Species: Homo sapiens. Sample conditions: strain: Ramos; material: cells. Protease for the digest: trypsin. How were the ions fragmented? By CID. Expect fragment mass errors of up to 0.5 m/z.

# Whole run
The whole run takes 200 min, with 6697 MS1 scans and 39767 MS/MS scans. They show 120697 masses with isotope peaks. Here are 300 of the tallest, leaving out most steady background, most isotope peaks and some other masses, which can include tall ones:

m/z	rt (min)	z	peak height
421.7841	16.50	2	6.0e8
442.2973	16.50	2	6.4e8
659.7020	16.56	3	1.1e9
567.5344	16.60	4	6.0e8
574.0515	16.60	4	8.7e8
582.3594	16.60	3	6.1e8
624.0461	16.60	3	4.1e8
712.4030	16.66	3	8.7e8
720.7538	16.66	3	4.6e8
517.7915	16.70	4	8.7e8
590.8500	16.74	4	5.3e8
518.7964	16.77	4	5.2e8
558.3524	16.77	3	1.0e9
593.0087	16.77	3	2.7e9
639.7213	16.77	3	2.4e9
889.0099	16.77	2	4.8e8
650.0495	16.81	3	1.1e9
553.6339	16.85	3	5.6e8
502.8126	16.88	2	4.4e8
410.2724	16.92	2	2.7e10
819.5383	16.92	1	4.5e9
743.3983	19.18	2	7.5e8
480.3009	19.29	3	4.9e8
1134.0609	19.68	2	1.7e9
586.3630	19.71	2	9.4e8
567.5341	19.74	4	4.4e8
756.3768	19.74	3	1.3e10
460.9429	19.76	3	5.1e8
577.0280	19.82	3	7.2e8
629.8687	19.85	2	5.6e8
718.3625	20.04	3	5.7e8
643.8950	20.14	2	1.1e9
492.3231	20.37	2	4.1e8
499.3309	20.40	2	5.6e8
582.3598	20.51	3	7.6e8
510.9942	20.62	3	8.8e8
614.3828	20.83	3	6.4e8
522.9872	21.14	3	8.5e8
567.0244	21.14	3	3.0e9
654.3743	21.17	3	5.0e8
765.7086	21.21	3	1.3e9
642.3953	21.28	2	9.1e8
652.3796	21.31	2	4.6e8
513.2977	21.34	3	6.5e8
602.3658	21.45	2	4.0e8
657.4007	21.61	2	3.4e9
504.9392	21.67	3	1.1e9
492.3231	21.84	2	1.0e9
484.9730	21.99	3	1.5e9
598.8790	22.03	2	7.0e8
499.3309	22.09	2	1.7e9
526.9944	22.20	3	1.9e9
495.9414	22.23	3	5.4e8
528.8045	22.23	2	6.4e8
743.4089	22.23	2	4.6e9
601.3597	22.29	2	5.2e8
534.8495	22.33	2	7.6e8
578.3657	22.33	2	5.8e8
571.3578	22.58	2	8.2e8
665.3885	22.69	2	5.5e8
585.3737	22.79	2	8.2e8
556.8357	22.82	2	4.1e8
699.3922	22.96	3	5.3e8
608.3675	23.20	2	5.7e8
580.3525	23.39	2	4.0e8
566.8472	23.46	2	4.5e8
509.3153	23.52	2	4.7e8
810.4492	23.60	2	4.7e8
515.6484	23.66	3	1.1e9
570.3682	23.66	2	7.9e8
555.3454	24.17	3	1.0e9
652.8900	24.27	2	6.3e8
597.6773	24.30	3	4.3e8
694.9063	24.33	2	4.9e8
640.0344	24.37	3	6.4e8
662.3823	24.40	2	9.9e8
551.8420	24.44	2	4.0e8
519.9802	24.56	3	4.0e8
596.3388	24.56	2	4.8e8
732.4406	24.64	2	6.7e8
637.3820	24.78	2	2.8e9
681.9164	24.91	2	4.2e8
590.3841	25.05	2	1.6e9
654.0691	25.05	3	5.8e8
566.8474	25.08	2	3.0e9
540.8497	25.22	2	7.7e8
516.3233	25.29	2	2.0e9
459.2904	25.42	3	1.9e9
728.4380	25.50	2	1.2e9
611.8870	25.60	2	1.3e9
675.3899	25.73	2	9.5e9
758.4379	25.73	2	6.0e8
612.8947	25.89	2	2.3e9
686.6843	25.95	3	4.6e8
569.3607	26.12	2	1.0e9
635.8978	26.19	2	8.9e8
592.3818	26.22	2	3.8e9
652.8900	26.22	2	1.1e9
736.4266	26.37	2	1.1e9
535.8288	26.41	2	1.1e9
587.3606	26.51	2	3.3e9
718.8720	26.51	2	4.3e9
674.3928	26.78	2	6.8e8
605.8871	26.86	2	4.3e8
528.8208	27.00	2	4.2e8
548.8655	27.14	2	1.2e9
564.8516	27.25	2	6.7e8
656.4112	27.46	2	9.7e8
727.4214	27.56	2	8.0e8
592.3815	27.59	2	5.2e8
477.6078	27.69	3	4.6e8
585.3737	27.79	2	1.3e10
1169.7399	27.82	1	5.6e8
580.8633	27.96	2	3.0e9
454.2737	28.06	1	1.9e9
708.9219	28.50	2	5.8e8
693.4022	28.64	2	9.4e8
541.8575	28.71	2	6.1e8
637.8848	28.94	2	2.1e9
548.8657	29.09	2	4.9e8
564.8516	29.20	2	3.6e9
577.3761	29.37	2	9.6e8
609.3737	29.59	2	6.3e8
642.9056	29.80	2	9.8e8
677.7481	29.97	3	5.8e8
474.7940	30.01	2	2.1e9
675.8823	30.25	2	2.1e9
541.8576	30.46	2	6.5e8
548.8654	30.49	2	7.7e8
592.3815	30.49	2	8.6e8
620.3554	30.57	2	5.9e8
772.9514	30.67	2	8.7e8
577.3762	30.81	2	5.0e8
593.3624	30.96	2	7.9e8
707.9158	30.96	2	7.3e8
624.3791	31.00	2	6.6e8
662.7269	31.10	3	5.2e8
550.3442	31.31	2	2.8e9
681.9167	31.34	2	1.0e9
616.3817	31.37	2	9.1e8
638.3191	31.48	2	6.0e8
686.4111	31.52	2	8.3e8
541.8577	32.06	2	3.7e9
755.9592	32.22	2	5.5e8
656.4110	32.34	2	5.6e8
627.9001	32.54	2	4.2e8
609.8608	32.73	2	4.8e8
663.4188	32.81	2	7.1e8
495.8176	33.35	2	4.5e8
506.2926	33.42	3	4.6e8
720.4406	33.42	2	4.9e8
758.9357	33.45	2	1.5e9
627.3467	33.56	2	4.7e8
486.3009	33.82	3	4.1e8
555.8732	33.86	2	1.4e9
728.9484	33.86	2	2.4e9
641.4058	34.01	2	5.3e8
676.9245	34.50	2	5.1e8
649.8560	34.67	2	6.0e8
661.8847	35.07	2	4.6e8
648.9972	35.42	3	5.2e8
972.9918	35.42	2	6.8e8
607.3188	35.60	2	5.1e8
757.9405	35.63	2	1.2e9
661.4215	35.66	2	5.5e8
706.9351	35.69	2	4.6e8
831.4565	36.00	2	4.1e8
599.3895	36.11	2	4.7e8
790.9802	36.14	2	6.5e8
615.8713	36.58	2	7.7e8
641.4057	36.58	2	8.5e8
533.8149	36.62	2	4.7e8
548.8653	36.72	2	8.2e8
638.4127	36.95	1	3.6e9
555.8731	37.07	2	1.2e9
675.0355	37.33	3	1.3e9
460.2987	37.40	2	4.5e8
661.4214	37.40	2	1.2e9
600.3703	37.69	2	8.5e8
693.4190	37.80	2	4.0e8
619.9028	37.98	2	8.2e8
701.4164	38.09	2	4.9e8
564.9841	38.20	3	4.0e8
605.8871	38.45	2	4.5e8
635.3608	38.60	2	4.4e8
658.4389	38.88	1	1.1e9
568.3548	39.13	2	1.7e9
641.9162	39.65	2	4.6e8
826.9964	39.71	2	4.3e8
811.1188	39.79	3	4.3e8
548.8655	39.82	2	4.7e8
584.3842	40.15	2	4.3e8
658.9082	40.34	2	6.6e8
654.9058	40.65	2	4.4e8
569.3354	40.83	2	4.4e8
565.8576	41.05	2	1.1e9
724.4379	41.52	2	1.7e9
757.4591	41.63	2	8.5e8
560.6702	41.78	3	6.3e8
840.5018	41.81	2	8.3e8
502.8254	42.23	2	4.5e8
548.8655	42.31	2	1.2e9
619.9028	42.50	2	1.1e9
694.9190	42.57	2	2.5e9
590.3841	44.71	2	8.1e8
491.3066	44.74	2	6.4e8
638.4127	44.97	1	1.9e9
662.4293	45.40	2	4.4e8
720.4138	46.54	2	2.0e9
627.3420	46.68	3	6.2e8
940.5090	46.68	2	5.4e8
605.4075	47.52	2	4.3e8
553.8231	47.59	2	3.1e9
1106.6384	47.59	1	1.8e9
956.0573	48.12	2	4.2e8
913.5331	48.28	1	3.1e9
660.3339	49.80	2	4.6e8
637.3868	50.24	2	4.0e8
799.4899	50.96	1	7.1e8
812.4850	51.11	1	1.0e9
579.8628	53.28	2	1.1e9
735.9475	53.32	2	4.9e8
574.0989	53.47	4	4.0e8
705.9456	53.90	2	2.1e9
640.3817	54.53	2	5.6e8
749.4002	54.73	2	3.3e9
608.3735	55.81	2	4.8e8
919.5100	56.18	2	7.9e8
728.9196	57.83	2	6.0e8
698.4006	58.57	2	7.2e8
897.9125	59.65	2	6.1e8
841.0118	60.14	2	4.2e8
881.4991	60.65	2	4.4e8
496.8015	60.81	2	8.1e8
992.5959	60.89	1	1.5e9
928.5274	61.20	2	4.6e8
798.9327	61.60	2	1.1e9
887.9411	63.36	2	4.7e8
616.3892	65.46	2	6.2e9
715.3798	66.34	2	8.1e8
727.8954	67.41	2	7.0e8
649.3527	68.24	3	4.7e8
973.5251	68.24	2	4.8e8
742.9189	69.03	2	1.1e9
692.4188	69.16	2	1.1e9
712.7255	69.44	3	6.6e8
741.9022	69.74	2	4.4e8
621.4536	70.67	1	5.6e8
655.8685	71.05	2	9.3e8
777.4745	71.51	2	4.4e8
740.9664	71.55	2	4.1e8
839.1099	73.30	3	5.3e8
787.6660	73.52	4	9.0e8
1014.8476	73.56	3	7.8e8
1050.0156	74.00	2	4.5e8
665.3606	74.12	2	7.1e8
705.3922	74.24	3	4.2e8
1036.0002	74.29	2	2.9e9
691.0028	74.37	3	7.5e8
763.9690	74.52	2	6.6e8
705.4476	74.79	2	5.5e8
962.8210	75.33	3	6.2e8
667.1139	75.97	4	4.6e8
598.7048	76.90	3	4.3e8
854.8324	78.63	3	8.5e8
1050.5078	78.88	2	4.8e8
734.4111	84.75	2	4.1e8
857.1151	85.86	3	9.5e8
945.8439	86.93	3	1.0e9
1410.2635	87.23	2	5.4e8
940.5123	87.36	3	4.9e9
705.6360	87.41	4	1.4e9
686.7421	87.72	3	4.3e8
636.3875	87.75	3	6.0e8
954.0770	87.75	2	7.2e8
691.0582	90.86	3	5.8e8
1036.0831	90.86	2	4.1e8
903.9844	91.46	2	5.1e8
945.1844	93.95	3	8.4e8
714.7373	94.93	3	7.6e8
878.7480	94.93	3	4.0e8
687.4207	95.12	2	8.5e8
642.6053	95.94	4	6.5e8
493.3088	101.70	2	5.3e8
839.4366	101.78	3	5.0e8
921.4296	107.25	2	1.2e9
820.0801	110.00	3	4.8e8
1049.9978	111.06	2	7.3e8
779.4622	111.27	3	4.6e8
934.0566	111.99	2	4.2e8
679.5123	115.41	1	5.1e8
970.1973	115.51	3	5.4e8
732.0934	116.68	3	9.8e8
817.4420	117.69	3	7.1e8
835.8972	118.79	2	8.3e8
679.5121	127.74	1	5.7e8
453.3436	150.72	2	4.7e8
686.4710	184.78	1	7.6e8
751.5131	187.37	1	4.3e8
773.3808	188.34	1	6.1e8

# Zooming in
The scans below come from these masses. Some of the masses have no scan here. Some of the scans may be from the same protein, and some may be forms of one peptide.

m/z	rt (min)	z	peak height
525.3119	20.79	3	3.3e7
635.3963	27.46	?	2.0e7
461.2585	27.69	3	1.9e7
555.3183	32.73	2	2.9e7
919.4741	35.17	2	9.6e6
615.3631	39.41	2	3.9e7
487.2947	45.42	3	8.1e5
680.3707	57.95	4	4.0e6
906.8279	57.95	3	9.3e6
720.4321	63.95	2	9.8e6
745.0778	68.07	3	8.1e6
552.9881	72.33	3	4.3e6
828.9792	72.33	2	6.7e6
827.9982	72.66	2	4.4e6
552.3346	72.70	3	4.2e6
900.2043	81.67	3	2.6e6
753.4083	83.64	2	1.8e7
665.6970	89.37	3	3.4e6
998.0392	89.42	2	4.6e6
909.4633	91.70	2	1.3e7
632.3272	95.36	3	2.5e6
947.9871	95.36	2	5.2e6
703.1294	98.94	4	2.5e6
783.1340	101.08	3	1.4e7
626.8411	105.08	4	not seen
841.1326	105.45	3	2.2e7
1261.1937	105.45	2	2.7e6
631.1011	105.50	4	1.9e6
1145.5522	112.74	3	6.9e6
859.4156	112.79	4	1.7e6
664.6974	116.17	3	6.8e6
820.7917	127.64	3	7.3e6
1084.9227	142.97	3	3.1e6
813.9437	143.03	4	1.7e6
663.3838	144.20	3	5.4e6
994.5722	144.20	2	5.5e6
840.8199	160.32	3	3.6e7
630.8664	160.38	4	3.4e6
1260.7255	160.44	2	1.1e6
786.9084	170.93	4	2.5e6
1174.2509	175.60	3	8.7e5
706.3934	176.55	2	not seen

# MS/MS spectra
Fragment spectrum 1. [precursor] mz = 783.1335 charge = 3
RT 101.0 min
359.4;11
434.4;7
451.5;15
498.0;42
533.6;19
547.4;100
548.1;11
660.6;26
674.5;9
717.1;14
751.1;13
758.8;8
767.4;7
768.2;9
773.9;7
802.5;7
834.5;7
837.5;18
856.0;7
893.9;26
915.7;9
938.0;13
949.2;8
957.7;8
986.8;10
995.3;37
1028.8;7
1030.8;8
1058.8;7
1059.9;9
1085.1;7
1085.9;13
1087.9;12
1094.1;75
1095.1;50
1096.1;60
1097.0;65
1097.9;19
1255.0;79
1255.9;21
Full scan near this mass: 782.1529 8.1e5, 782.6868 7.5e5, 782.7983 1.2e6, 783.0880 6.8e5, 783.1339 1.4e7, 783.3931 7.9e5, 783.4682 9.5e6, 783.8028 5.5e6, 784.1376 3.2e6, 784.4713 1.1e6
Fragment assignments:
  359.4 y3
  674.5 y6
  802.5 y7
  915.7 y8
  1028.8 y9
  1255.0 y11
  893.9 y13^2
  957.7 y14^2
  434.4 b1
  498.0 b3^2
  1094.1 b4
  547.4 b4^2
  660.6 b6^2
  717.1 b7^2
  773.9 b8^2
  837.5 b9^2
  938.0 b11^2
  995.3 b12^2
  1030.8 b13^2
  1095.1 b4 isotope
  1255.9 y11 isotope
Proposed peptide: (tmtpro)-EQK(tmtpro)VPEILQLSDALR (secure)
Source protein: Cysteine--tRNA ligase, cytoplasmic (CARS1, P49589)

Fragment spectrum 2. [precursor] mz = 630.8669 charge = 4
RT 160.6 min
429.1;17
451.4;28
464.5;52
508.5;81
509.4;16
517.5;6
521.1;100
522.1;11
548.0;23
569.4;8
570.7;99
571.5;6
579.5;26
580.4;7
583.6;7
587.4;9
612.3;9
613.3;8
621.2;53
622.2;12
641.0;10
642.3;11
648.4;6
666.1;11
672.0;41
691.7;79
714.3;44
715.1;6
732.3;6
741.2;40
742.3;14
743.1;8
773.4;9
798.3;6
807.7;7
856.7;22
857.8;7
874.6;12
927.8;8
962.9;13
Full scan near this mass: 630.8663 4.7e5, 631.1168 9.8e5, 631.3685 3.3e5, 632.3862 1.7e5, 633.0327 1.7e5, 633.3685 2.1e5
Fragment assignments:
  451.4 y1
  508.5 y2
  579.5 y3
  548.0 y8^2
  583.6 y9^2
  641.0 y10^2
  691.7 y11^2
  741.2 y12^2
  517.5 b2
  429.1 b5^2
  927.8 b6
  570.7 b8^2
  621.2 b9^2
  714.3 b11^2
  612.3 b9-18^2
  856.7 b5 or b14^2
  509.4 y2 isotope
  580.4 y3 isotope
Proposed peptide: (tmtpro)-VLPLEALVTDAGEVTEAGK(tmtpro) (secure)
Source protein: Stalled ribosome sensor GCN1 (GCN1, Q92616)

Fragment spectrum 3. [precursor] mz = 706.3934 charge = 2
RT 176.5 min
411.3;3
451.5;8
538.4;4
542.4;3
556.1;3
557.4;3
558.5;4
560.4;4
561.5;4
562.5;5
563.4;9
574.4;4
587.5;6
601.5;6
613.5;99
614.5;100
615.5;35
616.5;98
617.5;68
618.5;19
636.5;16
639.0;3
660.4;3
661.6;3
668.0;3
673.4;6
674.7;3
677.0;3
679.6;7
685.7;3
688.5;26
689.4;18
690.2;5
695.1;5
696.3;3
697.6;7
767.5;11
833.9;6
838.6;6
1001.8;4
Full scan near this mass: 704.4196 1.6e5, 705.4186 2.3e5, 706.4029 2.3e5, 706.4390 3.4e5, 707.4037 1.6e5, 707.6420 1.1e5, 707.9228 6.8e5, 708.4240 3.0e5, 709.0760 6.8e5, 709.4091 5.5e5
Fragment assignments: -
Proposed peptide: (tmtpro)-FRWGSDLAR (uncertain)
Source protein: Zinc finger protein 213 (ZNF213, O14771), if the peptide is right

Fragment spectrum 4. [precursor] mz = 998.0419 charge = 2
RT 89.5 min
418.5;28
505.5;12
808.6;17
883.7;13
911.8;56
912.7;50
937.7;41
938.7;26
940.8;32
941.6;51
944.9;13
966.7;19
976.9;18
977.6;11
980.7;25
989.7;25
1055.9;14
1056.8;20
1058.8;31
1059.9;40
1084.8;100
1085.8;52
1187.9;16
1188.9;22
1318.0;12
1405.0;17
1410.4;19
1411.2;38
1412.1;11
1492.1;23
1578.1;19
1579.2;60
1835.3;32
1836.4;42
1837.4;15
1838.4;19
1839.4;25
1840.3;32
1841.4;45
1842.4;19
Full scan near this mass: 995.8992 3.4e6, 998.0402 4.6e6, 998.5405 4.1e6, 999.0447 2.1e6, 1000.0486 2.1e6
Fragment assignments:
  911.8 y8
  1058.8 y9
  1187.9 y10
  1578.1 y14
  418.5 b1
  505.5 b2
  808.6 b5
  937.7 b6
  1084.8 b7
  1056.8 a7
  938.7 b6 isotope
  1085.8 b7 isotope
Proposed peptide: (tmtpro)-LSSSEEFPQTLSLPR (probable)
Source protein: Centrosomal protein of 68 kDa (CEP68, Q76N32)

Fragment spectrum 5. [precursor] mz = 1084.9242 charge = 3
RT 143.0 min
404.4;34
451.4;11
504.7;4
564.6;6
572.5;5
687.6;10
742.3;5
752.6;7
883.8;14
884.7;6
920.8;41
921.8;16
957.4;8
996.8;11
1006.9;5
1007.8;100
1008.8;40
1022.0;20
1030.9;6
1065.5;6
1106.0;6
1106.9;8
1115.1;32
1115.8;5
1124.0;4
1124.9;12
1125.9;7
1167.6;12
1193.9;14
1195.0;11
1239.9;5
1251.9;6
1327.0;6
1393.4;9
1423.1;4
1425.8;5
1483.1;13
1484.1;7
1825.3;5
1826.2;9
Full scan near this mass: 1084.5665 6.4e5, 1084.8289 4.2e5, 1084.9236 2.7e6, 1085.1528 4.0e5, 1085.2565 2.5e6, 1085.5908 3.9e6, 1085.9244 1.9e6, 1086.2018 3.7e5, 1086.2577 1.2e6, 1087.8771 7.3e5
Fragment assignments:
  451.4 y1
  564.6 y2
  752.6 y4
  920.8 y6
  1007.8 y7
  504.7 y7^2
  1106.9 y8
  1193.9 y9
  404.4 b1
  572.5 b3
  687.6 b4
  883.8 b6
  996.8 b7
  1124.9 b8
  1239.9 b9
  1327.0 b10
  1483.1 b12
  742.3 b12^2
  1826.2 b15
  957.4 b16^2
  1030.9 b17^2
  1124.0 b19^2
  1167.6 b20^2
  1022.0 b17-18^2
  884.7 b6 isotope
  921.8 y6 isotope
  1008.8 y7 isotope
  1125.9 b8 isotope
  1195.0 y9 isotope
  1484.1 b12 isotope
Proposed peptide: (tmtpro)-VPADPVLQDSGVDLDSFSVSPASTLK(tmtpro) (secure)
Source protein: Centrosomal protein of 68 kDa (CEP68, Q76N32)

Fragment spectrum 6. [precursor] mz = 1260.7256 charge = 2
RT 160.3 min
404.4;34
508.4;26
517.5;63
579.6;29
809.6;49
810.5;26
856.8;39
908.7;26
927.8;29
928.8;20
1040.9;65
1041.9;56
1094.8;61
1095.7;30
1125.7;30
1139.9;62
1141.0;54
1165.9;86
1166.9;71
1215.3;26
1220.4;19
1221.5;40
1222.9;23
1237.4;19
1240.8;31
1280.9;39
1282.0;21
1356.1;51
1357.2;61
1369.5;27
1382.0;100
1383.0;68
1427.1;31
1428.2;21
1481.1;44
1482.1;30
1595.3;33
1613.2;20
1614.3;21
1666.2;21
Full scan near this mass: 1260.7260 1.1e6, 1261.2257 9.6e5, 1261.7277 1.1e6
The same neutral mass as scan 2, at another charge and at about the same time. The peaks in common include that scan's b2, b6, y2 and y3.
Fragment assignments:
  508.4 y2
  579.6 y3
  809.6 y5
  908.7 y6
  1094.8 y8
  1165.9 y9
  1280.9 y10
  1382.0 y11
  1481.1 y12
  404.4 b1
  517.5 b2
  856.8 b5
  927.8 b6
  1040.9 b7
  1139.9 b8
  1240.8 b9
  1356.1 b10
  1427.1 b11
  1613.2 b13
  1222.9 b9-18
  810.5 y5 isotope
  928.8 b6 isotope
  1095.7 y8 isotope
  1141.0 b8 isotope
  1166.9 y9 isotope
  1282.0 y10 isotope
  1383.0 y11 isotope
  1428.2 b11 isotope
  1482.1 y12 isotope
  1614.3 b13 isotope
Proposed peptide: (tmtpro)-VLPLEALVTDAGEVTEAGK(tmtpro) (secure)
Source protein: Stalled ribosome sensor GCN1 (GCN1, Q92616)

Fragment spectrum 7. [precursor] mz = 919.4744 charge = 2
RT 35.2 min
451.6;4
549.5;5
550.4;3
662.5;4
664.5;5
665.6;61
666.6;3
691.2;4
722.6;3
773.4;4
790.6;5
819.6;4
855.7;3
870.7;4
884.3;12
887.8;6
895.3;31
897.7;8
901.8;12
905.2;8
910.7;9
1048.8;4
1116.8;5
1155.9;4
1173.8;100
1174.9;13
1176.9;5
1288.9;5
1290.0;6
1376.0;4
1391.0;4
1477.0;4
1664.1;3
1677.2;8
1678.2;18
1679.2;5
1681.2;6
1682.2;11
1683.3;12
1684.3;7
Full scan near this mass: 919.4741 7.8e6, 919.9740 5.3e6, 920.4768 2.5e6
Fragment assignments:
  549.5 y4
  662.5 y5
  790.6 y6
  1116.8 y9
  1173.8 y10
  1288.9 y11
  1376.0 y12
  1477.0 y13
  665.6 b4
  722.6 b5
  819.6 b6
  1048.8 b8
  1176.9 b9
  1290.0 b10
  1391.0 b11
  1664.1 b13
  901.8 y7-17
  1155.9 y10-18
  910.7 p-18^2
  666.6 b4 isotope
  1174.9 y10 isotope
Proposed peptide: (tmtpro)-GTSDGPTQQLTWSR (secure)
Source protein: B-lymphocyte antigen CD19 (CD19, P15391)

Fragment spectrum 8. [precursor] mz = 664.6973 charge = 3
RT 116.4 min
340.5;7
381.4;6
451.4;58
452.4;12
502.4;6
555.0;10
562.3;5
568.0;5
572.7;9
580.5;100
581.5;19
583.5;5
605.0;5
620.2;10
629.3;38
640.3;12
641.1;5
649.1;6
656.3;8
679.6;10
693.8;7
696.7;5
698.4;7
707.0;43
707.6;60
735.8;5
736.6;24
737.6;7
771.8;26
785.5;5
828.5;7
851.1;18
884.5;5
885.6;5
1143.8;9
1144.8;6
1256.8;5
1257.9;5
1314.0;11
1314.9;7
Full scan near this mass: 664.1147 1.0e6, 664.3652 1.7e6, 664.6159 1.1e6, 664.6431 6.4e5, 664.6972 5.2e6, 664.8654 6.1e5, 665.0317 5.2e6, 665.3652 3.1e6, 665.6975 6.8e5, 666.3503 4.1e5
Fragment assignments:
  451.4 y1
  580.5 y2
  679.6 y3
  340.5 y3^2
  736.6 y4
  555.0 y8^2
  656.3 b8
  785.5 b9
  884.5 b10
  1143.8 b13
  572.7 b13^2
  1256.8 b14
  629.3 b14^2
  1314.0 b15
  707.0 b16^2
  771.8 b17^2
  562.3 y2-18
  620.2 b14-18^2
  452.4 y1 isotope
  581.5 y2 isotope
  737.6 y4 isotope
  1144.8 b13 isotope
  1257.9 b14 isotope
  1314.9 b15 isotope
Proposed peptide: SGAAQGLAEVMAGLGVEK(tmtpro) (probable)
Source protein: Stalled ribosome sensor GCN1 (GCN1, Q92616)

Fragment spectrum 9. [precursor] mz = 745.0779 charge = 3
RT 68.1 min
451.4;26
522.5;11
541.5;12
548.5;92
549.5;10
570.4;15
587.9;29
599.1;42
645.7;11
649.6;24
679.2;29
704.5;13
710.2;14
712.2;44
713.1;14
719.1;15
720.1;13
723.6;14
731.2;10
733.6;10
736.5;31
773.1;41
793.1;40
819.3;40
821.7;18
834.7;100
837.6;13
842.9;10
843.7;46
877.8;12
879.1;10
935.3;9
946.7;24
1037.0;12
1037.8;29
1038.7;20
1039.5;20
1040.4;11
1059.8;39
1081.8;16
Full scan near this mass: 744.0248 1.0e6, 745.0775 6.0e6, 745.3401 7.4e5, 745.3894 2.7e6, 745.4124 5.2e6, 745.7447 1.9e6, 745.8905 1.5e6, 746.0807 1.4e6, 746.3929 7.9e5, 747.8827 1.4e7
Fragment assignments:
  451.4 y1
  548.5 y2
  649.6 y3
  877.8 y5
  1037.8 y6
  587.9 y7^2
  879.1 y12^2
  704.5 b4
  946.7 b6
  1059.8 b7
  599.1 b8^2
  679.2 b9^2
  736.5 b10^2
  793.1 b11^2
  843.7 b12^2
  834.7 b12-18^2
  549.5 y2 isotope
  1038.7 y6 isotope
Proposed peptide: (tmtpro)-GDLNLELHC(cam)DLTPK(tmtpro) (secure)
Source protein: RING-type E3 ubiquitin-protein ligase PPIL2 (PPIL2, Q13356)

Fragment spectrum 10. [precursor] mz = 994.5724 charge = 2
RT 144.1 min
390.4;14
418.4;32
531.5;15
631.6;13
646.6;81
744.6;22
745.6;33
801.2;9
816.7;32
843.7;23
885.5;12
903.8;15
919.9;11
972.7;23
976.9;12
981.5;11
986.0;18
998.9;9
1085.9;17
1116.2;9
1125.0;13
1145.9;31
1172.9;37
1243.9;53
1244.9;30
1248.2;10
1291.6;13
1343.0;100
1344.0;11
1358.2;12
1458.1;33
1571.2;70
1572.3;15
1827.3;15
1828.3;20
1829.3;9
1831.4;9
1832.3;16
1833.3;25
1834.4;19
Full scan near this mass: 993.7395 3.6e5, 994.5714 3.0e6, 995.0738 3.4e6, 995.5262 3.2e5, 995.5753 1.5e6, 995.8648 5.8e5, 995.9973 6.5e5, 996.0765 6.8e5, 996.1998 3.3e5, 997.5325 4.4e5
Fragment assignments:
  631.6 y5
  744.6 y6
  843.7 y7
  972.7 y8
  1085.9 y9
  1172.9 y10
  1243.9 y11
  1343.0 y12
  1458.1 y13
  1571.2 y14
  418.4 b1
  531.5 b2
  646.6 b3
  745.6 b4
  816.7 b5
  903.8 b6
  1145.9 b8
  1358.2 b10
  998.9 b7-18
  390.4 a1
  986.0 p-18^2
  1344.0 y12 isotope
  1572.3 y14 isotope
Proposed peptide: (tmtpro)-ILDVASLEVLNEVNR (secure)
Source protein: Stalled ribosome sensor GCN1 (GCN1, Q92616)

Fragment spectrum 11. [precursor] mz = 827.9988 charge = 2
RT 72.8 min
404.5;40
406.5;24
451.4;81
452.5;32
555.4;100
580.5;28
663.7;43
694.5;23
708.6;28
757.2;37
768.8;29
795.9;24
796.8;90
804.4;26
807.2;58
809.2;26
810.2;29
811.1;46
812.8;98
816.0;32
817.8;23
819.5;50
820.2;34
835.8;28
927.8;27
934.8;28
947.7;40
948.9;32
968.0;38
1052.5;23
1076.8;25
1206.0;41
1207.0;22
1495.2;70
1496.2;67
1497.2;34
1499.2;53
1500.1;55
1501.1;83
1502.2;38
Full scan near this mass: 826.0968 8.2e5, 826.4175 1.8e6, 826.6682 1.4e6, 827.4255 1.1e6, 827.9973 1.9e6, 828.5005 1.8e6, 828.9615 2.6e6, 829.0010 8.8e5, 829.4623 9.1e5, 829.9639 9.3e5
Fragment assignments:
  451.4 y1
  580.5 y2
  708.6 y3
  934.8 y5
  406.5 b1
  947.7 b6
  804.4 y4-17
  452.5 y1 isotope
Proposed peptide: (tmtpro)-TVSELLQEK(tmtpro) (probable)
Source protein: snRNA-activating protein complex subunit 4 (SNAPC4, Q5SXM2)

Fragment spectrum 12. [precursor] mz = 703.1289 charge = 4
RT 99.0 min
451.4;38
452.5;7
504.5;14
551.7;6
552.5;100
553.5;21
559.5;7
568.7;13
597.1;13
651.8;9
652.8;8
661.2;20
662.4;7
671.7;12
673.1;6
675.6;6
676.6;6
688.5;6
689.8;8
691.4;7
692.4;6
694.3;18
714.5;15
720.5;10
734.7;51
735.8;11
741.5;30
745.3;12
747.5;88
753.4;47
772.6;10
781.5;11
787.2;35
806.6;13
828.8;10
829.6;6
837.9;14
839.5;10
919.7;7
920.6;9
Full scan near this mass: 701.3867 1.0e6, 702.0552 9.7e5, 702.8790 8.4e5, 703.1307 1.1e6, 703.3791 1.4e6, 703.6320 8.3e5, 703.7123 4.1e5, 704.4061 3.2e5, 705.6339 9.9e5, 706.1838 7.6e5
Fragment assignments:
  451.4 y1
  552.5 y2
  671.7 y9^2
  745.3 y10^2
  837.9 y12^2
  806.6 b5
  920.6 b6
  661.2 b10^2
  734.7 b11^2
  675.6 b4-18
  452.5 y1 isotope
  553.5 y2 isotope
Proposed peptide: (tmtpro)-ATDTINSQGQFPSYLETVTK(tmtpro) selected as M+1 (favoured); or (tmtpro)-ATDTIN(deam)SQGQFPSYLETVTK(tmtpro) (outside chance)
Source protein: Dynein axonemal assembly factor 5 (DNAAF5, Q86Y56), if the peptide is right

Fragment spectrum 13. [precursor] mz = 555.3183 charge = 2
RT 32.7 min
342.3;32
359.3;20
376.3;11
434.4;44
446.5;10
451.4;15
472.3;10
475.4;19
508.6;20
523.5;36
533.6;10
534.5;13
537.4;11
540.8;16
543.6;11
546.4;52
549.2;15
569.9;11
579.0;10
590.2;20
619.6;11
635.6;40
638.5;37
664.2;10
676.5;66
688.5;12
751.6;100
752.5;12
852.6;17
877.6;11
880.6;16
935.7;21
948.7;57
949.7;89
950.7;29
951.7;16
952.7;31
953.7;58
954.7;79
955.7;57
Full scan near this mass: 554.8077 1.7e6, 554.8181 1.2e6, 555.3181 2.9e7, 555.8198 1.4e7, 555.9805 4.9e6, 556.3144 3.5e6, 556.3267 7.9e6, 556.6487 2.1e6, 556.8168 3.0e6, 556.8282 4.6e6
Fragment assignments:
  359.3 y3
  472.3 y4
  619.6 y5
  676.5 y6
  434.4 b1
  638.5 b3
  751.6 b4
  935.7 b6
  342.3 y3-17
  546.4 p-18^2
  752.5 b4 isotope
Proposed peptide: (tmtpro)-EGFLPSR (probable)
Source protein: Sodium-coupled neutral amino acid transporter 5 (SLC38A5, Q8WUX1)

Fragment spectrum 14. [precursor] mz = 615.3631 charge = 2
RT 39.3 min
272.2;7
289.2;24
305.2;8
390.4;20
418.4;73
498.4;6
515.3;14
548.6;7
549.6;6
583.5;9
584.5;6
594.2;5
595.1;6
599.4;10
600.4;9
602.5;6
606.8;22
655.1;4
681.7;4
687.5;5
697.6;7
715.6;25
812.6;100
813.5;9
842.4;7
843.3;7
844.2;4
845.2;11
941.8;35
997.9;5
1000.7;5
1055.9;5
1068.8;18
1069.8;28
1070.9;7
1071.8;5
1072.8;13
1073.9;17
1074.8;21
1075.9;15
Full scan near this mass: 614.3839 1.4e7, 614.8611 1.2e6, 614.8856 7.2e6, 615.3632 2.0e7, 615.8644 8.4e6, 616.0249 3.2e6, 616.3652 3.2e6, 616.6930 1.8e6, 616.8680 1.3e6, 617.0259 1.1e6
Fragment assignments:
  289.2 y2
  602.5 b3
  941.8 b6
  1055.9 b7
  272.2 y2-17
  390.4 a1
  687.5 a4
  418.4 y3 or b1
  515.3 y4 or b2
  715.6 b4 or y6
  812.6 y7 or b5
  606.8 p-18^2
Proposed peptide: (tmtpro)-LPSIPENR (secure)
Source protein: DENN domain-containing protein 1C (DENND1C, Q8IV53) (or a close relative)

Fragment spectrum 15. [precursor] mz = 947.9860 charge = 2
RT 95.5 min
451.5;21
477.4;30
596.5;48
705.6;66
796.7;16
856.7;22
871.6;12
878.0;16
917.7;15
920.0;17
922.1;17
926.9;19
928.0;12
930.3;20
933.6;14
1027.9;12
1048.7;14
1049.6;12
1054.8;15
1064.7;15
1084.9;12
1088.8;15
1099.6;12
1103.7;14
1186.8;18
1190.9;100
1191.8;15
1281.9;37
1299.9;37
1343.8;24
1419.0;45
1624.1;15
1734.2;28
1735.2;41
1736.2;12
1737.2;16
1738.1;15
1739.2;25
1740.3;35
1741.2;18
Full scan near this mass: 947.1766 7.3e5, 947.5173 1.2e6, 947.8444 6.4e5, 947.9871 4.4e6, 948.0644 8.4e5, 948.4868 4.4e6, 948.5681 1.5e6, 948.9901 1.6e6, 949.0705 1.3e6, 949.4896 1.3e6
Fragment assignments:
  596.5 y5
  796.7 y7
  1103.7 y9
  1190.9 y10
  1419.0 y12
  477.4 b2
  705.6 b4
  1099.6 b7
  1186.8 b8
  1299.9 b9
  1624.1 b12
  926.9 y8-17
  1281.9 b9-18
  928.0 y8-17 isotope
  1191.8 y10 isotope
Proposed peptide: (tmtpro)-GDLDSC(cam)FSLPNIPR (secure)
Source protein: DENN domain-containing protein 1C (DENND1C, Q8IV53)

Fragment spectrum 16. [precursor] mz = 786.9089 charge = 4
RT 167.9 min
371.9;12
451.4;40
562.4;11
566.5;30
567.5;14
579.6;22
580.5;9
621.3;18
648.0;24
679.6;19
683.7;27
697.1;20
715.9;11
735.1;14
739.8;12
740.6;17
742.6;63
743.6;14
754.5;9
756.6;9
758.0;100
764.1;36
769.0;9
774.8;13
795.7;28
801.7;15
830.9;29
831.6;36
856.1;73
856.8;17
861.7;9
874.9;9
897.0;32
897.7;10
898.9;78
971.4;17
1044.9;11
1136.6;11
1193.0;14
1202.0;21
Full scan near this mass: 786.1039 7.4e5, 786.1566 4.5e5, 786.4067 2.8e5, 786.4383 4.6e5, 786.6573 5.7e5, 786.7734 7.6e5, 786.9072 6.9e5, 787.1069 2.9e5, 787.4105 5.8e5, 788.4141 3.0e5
Fragment assignments: -
Proposed peptide: no reliable match

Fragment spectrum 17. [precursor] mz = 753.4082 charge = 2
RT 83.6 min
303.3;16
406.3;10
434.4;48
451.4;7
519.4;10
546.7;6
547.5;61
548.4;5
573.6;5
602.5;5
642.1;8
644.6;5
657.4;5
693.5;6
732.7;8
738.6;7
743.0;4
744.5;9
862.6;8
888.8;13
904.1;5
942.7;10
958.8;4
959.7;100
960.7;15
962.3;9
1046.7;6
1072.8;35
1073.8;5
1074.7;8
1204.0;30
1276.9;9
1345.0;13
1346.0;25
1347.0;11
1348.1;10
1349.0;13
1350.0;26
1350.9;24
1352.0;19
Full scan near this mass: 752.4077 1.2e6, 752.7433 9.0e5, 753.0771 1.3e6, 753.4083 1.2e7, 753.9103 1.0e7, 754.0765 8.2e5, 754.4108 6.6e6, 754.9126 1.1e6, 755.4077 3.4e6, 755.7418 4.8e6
Fragment assignments:
  303.3 y2
  862.6 y6
  959.7 y7
  1072.8 y8
  434.4 b1
  547.5 b2
  644.6 b3
  888.8 b5
  1074.7 b6
  942.7 y7-17
  406.3 a1
  519.4 a2
  744.5 p-18^2
  548.4 b2 isotope
  960.7 y7 isotope
  1073.8 y8 isotope
Proposed peptide: (tmtpro)-ELPPFWEQR (secure)
Source protein: Helicase-like transcription factor (HLTF, Q14527)

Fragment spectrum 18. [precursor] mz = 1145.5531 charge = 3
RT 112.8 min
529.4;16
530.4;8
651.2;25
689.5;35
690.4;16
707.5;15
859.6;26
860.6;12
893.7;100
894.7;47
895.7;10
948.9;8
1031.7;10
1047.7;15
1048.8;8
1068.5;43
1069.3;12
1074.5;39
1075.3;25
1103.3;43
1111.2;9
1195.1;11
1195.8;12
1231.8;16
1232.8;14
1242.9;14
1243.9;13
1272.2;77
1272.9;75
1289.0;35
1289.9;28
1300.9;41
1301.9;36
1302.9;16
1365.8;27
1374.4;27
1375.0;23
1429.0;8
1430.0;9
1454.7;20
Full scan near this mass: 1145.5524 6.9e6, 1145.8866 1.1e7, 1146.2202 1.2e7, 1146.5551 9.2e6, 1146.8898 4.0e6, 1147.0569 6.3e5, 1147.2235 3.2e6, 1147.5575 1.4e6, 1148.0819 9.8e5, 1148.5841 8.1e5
Fragment assignments:
  529.4 y5
  689.5 y6
  859.6 y8
  1031.7 y10
  1300.9 y13
  651.2 y13^2
  1429.0 y14
  948.9 y18^2
  707.5 b3
  893.7 b4
  1047.7 b6
  1231.8 b8
  1289.0 b22^2
  690.4 y6 isotope
  860.6 y8 isotope
  894.7 b4 isotope
  1048.8 b6 isotope
  1232.8 b8 isotope
  1301.9 y13 isotope
Proposed peptide: (tmtpro)-WSEWPGPSGPPGPELQQPGDTAGLC(cam)PADAR (probable)
Source protein: PIDD1 alternative open reading frame protein (PIDD1, C0HMD6)

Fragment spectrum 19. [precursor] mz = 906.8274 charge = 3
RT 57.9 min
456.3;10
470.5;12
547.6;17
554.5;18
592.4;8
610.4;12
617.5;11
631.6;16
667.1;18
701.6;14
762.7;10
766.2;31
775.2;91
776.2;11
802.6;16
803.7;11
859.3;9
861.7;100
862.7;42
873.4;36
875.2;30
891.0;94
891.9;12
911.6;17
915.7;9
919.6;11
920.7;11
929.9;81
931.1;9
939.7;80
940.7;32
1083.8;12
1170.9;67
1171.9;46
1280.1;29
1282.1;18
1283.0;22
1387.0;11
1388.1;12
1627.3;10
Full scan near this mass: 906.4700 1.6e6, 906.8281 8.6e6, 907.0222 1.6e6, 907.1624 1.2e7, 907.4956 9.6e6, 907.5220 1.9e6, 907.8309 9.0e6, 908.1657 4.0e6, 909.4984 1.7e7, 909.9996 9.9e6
Fragment assignments:
  554.5 y5
  861.7 y8
  1170.9 y11
  1387.0 y13
  617.5 b4
  802.6 b7
  939.7 b8
  470.5 b8^2
  547.6 b10^2
  631.6 b12^2
  667.1 b13^2
  775.2 b15^2
  873.4 b17^2
  929.9 b18^2
  766.2 b15-18^2
  920.7 b18-18^2
  911.6 a8
  701.6 b14-18^2 or y22^3
  862.7 y8 isotope
  940.7 b8 isotope
  1171.9 y11 isotope
Proposed peptide: (tmtpro)-GPSAAGGHPGPAASEPVLPPLPGPQR (probable)
Source protein: PIDD1 alternative open reading frame protein (PIDD1, C0HMD6)

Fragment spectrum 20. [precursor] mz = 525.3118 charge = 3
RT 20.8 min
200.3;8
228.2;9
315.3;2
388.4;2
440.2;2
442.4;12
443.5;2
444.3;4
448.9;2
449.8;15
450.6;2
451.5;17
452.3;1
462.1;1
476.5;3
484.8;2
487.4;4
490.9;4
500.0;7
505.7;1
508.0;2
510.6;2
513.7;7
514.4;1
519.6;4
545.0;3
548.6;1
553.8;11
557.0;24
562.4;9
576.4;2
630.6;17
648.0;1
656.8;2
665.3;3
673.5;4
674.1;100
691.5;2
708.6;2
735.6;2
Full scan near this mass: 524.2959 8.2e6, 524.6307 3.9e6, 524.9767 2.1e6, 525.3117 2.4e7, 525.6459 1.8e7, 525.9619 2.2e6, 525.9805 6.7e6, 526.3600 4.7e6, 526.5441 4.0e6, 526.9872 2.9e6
Fragment assignments:
  451.5 y1
  442.4 y2^2
  500.0 y3^2
  557.0 y4^2
  630.6 y5^2
  674.1 y6^2
  449.8 y6^3
  228.2 b2
  315.3 b3
  691.5 b6
  562.4 b7^2
  673.5 b6-18
  200.3 a2
  519.6 p-18^3
Proposed peptide: NISFNDK(tmtpro)K(tmtpro) (secure)
Source protein: Ezrin (EZR, P15311) (or a close relative)

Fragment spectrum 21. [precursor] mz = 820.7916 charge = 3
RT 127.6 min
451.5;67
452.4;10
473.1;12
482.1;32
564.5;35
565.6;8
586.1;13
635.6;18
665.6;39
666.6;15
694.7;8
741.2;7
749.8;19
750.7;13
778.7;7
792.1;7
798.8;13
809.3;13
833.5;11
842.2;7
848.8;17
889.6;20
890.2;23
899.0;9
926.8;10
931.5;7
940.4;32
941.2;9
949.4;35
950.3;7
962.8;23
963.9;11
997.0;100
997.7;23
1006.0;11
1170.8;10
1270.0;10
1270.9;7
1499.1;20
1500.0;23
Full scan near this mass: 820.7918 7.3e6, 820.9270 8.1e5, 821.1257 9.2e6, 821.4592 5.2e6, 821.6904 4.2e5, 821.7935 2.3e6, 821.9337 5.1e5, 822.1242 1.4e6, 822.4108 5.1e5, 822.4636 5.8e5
Fragment assignments:
  451.5 y1
  564.5 y2
  665.6 y3
  778.7 y4
  962.8 y6
  482.1 y6^2
  694.7 b3
  926.8 b5
  1170.8 b7
  586.1 b7^2
  635.6 b8^2
  798.8 b11^2
  842.2 b12^2
  899.0 b13^2
  949.4 b14^2
  1006.0 b15^2
  741.2 b10-18^2
  889.6 b13-18^2
  940.4 b14-18^2
  997.0 b15-18^2
  452.4 y1 isotope
  565.6 y2 isotope
  963.9 y6 isotope
Proposed peptide: (tmtpro)-ILYMTDEVNDPSLTIK(tmtpro) (secure)
Source protein: Cytochrome c oxidase subunit 2 (MT-CO2, P00403)

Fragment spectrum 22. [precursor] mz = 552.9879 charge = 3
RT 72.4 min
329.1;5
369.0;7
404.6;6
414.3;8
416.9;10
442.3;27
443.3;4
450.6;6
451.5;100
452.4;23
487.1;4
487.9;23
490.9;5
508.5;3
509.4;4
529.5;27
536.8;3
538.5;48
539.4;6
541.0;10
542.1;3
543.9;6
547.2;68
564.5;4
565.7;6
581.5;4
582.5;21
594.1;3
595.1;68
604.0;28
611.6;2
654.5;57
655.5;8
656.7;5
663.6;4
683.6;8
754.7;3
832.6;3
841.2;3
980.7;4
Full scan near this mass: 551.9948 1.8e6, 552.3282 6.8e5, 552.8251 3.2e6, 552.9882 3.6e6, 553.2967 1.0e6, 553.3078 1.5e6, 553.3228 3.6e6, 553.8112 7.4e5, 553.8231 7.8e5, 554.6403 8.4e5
Fragment assignments:
  451.5 y1
  582.5 y2
  683.6 y3
  754.7 y4
  832.6 b5
  416.9 b5^2
  487.9 b7^2
  538.5 b8^2
  604.0 b9^2
  564.5 y2-18
  529.5 b8-18^2
  595.1 b9-18^2
  547.2 p-18^3
Proposed peptide: (tmtpro)-GDEILAATMK(tmtpro) (secure)
Source protein: RING-type E3 ubiquitin-protein ligase PPIL2 (PPIL2, Q13356)

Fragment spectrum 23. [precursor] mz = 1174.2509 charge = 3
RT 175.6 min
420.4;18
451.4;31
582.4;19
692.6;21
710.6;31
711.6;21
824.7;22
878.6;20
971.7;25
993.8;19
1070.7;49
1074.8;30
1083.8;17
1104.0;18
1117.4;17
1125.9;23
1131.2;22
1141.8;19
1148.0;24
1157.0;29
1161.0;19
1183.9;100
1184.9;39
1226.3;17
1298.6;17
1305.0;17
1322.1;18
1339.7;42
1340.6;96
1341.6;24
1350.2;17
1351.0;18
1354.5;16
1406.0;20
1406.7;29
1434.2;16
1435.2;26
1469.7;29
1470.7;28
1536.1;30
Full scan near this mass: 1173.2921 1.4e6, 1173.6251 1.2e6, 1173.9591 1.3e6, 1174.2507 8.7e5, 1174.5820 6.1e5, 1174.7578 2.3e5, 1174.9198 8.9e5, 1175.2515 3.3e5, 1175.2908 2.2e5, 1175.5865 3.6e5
Fragment assignments:
  692.6 y6
  878.6 y8
  993.8 y9
  1226.3 y22^2
  971.7 b5
  1070.7 b6
  1183.9 b7
  1322.1 b20^2
  1074.8 y10-18
  710.6 b3-18
  1141.8 b17-18^2
  1184.9 b7 isotope
Proposed peptide: (tmtpro)-FEFQDVIPPDDFLTSDEEVDSVLFGSLR (probable)
Source protein: Helicase-like transcription factor (HLTF, Q14527)

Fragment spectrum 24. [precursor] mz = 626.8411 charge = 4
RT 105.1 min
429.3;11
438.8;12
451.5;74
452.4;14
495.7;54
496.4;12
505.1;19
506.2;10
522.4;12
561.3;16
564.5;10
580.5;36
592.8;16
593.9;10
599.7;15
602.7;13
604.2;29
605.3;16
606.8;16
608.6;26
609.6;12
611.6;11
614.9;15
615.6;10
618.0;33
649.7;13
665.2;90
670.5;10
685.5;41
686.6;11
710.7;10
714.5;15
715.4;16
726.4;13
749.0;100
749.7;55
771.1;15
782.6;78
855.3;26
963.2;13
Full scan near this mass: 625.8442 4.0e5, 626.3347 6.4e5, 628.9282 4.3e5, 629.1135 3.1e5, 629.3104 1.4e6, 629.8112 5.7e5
Fragment assignments:
  451.5 y1
  580.5 y2
  505.1 y6^2
  715.4 y16^3
  608.6 b8^2
  665.2 b9^2
  749.0 b11^2
  855.3 b13^2
  963.2 b15^2
  452.4 y1 isotope
Proposed peptide: (tmtpro)-GLMELHMVLPAPDTDEK(tmtpro) (secure)
Source protein: Stalled ribosome sensor GCN1 (GCN1, Q92616)

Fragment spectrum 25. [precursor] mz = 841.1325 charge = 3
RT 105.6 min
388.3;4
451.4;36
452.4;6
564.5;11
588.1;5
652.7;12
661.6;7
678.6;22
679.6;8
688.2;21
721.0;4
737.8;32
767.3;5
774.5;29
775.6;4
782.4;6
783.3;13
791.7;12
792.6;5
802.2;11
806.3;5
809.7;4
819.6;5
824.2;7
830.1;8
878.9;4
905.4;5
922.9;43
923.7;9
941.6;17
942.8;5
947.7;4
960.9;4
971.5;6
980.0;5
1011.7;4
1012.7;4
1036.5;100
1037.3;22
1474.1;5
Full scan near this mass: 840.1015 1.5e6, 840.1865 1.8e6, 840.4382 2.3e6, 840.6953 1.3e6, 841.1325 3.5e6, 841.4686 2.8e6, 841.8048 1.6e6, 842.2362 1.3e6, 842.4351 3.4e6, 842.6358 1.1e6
Fragment assignments:
  451.4 y1
  564.5 y2
  678.6 y3
  791.7 y4
  1011.7 b7
  588.1 b8^2
  652.7 b9^2
  688.2 b10^2
  737.8 b11^2
  802.2 b12^2
  1036.5 b16^2
  774.5 y4-17
  783.3 y11-17^2
  923.7 b6-17
  922.9 y13^2 or b14^2
  452.4 y1 isotope
  679.6 y3 isotope
  775.6 y4-17 isotope
  792.6 y4 isotope
Proposed peptide: (tmtpro)-TTGNVYAYEAVEQLNIK(tmtpro) (probable)
Source protein: RING-type E3 ubiquitin-protein ligase PPIL2 (PPIL2, Q13356)

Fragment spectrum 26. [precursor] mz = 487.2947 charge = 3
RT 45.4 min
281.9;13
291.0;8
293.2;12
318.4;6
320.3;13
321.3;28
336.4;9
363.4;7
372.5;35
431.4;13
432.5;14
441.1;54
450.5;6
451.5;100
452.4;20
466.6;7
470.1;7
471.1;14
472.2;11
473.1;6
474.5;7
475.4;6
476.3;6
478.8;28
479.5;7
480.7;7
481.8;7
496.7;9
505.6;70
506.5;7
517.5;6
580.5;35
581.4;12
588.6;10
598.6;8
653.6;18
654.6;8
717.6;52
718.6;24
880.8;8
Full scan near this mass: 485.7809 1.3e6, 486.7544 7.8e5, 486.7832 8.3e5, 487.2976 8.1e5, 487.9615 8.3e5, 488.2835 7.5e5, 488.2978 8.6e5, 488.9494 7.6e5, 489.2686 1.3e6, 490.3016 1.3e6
Fragment assignments:
  451.5 y1
  580.5 y2
  291.0 y2^2
  372.5 y3^2
  517.5 b2
  588.6 b3
  717.6 b4
  880.8 b5
  441.1 b5^2
  505.6 b6^2
  496.7 b6-18^2
  452.4 y1 isotope
  581.4 y2 isotope
  718.6 b4 isotope
Proposed peptide: (tmtpro)-IVAEYEK(tmtpro) (secure)
Source protein: Transforming acidic coiled-coil-containing protein 1 (TACC1, O75410) (or a close relative)

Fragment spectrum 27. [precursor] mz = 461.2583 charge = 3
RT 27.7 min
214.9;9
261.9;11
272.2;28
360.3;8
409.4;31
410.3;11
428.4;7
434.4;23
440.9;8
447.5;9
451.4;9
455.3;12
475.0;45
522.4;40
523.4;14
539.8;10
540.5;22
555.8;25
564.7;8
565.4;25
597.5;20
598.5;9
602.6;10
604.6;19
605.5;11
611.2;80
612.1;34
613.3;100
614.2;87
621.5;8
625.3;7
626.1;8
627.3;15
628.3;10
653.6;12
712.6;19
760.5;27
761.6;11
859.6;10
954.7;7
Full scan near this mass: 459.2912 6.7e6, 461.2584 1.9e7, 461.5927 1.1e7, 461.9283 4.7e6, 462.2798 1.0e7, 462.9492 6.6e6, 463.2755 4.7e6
Fragment assignments:
  272.2 y2
  428.4 y3
  214.9 y3^2
  409.4 y6^2
  475.0 y7^2
  434.4 b1
  565.4 b2
  712.6 b3
  954.7 b5
  555.8 b6^2
  604.6 b7^2
Proposed peptide: (tmtpro)-EMFLERPR (secure)
Source protein: F-box only protein 9 (FBXO9, Q9UK97)

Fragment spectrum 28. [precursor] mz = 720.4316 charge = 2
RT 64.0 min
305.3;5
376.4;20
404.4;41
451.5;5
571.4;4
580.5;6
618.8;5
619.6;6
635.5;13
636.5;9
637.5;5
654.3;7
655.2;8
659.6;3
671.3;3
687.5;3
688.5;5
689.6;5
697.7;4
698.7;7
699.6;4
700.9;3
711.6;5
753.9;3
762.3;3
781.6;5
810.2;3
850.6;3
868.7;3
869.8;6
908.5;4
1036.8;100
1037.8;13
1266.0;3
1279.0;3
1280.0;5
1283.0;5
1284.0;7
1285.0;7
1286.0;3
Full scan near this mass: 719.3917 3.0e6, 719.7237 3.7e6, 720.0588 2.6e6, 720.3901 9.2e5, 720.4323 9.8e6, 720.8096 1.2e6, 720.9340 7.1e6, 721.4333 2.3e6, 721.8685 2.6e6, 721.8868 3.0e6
Fragment assignments:
  571.4 y5
  781.6 y7
  868.7 y8
  1036.8 y10
  404.4 b1
  659.6 b4
  869.8 b6
  1266.0 b10
  850.6 y8-18
  376.4 a1
  711.6 p-18^2
  1037.8 y10 isotope
Proposed peptide: (tmtpro)-VPASPLPGLER (secure)
Source protein: Serine/threonine-protein kinase MARK2 (MARK2, Q7KZI7)

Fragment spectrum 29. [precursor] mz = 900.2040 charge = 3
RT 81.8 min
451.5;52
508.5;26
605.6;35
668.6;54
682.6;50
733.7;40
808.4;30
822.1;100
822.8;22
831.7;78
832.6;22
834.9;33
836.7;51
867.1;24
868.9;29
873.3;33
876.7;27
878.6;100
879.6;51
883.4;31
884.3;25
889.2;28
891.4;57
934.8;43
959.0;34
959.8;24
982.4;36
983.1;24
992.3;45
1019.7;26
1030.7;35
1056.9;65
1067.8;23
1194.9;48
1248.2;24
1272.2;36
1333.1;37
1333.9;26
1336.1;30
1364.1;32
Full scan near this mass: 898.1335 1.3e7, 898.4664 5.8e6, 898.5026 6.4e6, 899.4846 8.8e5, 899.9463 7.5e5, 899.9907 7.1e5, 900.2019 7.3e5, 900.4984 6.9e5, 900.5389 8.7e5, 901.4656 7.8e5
Fragment assignments:
  451.5 y1
  831.7 y5
  1056.9 y7
  1364.1 y10
  682.6 y10^2
  1019.7 y13^2
  1336.1 b7
  668.6 b7^2
  822.1 b10^2
  934.8 b12^2
  832.6 y5 isotope
Proposed peptide: (tmtpro)-GALDLEK(tmtpro)PPLPQPGPEK(tmtpro) (probable)
Source protein: snRNA-activating protein complex subunit 4 (SNAPC4, Q5SXM2)

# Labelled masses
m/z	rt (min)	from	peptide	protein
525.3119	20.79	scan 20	NISFNDK(tmtpro)K(tmtpro)	EZR (or a close relative)
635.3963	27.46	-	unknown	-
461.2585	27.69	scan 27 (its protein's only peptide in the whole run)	(tmtpro)-EMFLERPR	FBXO9 (rests on one peptide)
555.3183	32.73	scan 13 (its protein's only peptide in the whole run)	(tmtpro)-EGFLPSR	SLC38A5 (rests on one peptide)
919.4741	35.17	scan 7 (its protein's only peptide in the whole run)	(tmtpro)-GTSDGPTQQLTWSR	CD19 (rests on one peptide)
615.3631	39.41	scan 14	(tmtpro)-LPSIPENR	DENND1C (or a close relative)
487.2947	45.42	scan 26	(tmtpro)-IVAEYEK(tmtpro)	TACC1 (or a close relative)
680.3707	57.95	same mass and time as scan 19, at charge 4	(tmtpro)-GPSAAGGHPGPAASEPVLPPLPGPQR	PIDD1
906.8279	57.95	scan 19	(tmtpro)-GPSAAGGHPGPAASEPVLPPLPGPQR	PIDD1
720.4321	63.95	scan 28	(tmtpro)-VPASPLPGLER	MARK2
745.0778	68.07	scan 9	(tmtpro)-GDLNLELHC(cam)DLTPK(tmtpro)	PPIL2
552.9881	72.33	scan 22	(tmtpro)-GDEILAATMK(tmtpro)	PPIL2
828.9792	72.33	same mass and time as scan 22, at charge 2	(tmtpro)-GDEILAATMK(tmtpro)	PPIL2
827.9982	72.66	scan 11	(tmtpro)-TVSELLQEK(tmtpro)	SNAPC4
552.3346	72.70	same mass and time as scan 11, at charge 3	(tmtpro)-TVSELLQEK(tmtpro)	SNAPC4
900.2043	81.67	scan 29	(tmtpro)-GALDLEK(tmtpro)PPLPQPGPEK(tmtpro)	SNAPC4
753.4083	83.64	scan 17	(tmtpro)-ELPPFWEQR	HLTF
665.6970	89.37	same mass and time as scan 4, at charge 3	(tmtpro)-LSSSEEFPQTLSLPR	CEP68
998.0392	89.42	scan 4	(tmtpro)-LSSSEEFPQTLSLPR	CEP68
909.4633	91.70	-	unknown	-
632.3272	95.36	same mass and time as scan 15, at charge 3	(tmtpro)-GDLDSC(cam)FSLPNIPR	DENND1C
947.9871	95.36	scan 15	(tmtpro)-GDLDSC(cam)FSLPNIPR	DENND1C
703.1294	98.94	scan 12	(tmtpro)-ATDTINSQGQFPSYLETVTK(tmtpro) selected as M+1 (uncertain)	DNAAF5, if the peptide is right
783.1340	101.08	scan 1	(tmtpro)-EQK(tmtpro)VPEILQLSDALR	CARS1
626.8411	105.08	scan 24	(tmtpro)-GLMELHMVLPAPDTDEK(tmtpro)	GCN1
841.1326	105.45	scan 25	(tmtpro)-TTGNVYAYEAVEQLNIK(tmtpro)	PPIL2
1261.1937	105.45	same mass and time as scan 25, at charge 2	(tmtpro)-TTGNVYAYEAVEQLNIK(tmtpro)	PPIL2
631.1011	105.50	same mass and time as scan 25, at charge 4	(tmtpro)-TTGNVYAYEAVEQLNIK(tmtpro)	PPIL2
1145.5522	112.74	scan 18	(tmtpro)-WSEWPGPSGPPGPELQQPGDTAGLC(cam)PADAR	PIDD1
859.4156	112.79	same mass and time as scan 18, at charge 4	(tmtpro)-WSEWPGPSGPPGPELQQPGDTAGLC(cam)PADAR	PIDD1
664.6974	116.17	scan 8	SGAAQGLAEVMAGLGVEK(tmtpro)	GCN1
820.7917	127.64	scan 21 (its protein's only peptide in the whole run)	(tmtpro)-ILYMTDEVNDPSLTIK(tmtpro)	MT-CO2 (rests on one peptide)
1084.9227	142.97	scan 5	(tmtpro)-VPADPVLQDSGVDLDSFSVSPASTLK(tmtpro)	CEP68
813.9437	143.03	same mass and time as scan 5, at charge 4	(tmtpro)-VPADPVLQDSGVDLDSFSVSPASTLK(tmtpro)	CEP68
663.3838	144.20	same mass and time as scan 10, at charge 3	(tmtpro)-ILDVASLEVLNEVNR	GCN1
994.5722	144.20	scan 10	(tmtpro)-ILDVASLEVLNEVNR	GCN1
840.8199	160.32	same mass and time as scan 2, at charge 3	(tmtpro)-VLPLEALVTDAGEVTEAGK(tmtpro)	GCN1
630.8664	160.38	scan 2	(tmtpro)-VLPLEALVTDAGEVTEAGK(tmtpro)	GCN1
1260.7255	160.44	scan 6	(tmtpro)-VLPLEALVTDAGEVTEAGK(tmtpro)	GCN1
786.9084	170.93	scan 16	unknown	-
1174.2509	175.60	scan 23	(tmtpro)-FEFQDVIPPDDFLTSDEEVDSVLFGSLR	HLTF
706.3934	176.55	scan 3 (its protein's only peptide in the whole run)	(tmtpro)-FRWGSDLAR (only a guess)	ZNF213, if the peptide is right (rests on one peptide)

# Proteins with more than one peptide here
- Scans 2, 6, 8, 10 and 24: 4 peptides of Stalled ribosome sensor GCN1 (GCN1, Q92616). These scans cover residues 617-635, 1105-1121, 1714-1731 and 2635-2649 of its 2671 residues.
- Scans 4 and 5: 2 peptides of Centrosomal protein of 68 kDa (CEP68, Q76N32). These scans cover residues 125-139 and 323-348 of its 757 residues.
- Scans 9, 22 and 25: 3 peptides of RING-type E3 ubiquitin-protein ligase PPIL2 (PPIL2, Q13356). These scans cover residues 121-137, 217-226 and 289-302 of its 520 residues.
- Scans 11 and 29: 2 peptides of snRNA-activating protein complex subunit 4 (SNAPC4, Q5SXM2). These scans cover residues 892-900 and 1250-1266 of its 1469 residues.
- Scans 14 and 15: 2 peptides of DENN domain-containing protein 1C (DENND1C, Q8IV53). These scans cover residues 183-190 and 589-602 of its 801 residues. 1 of the peptides could also come from a close relative.
- Scans 17 and 23: 2 peptides of Helicase-like transcription factor (HLTF, Q14527). These scans cover residues 37-64 and 259-267 of its 1009 residues.
- Scans 18 and 19: 2 peptides of PIDD1 alternative open reading frame protein (PIDD1, C0HMD6). These scans cover residues 84-109 and 130-159 of its 171 residues.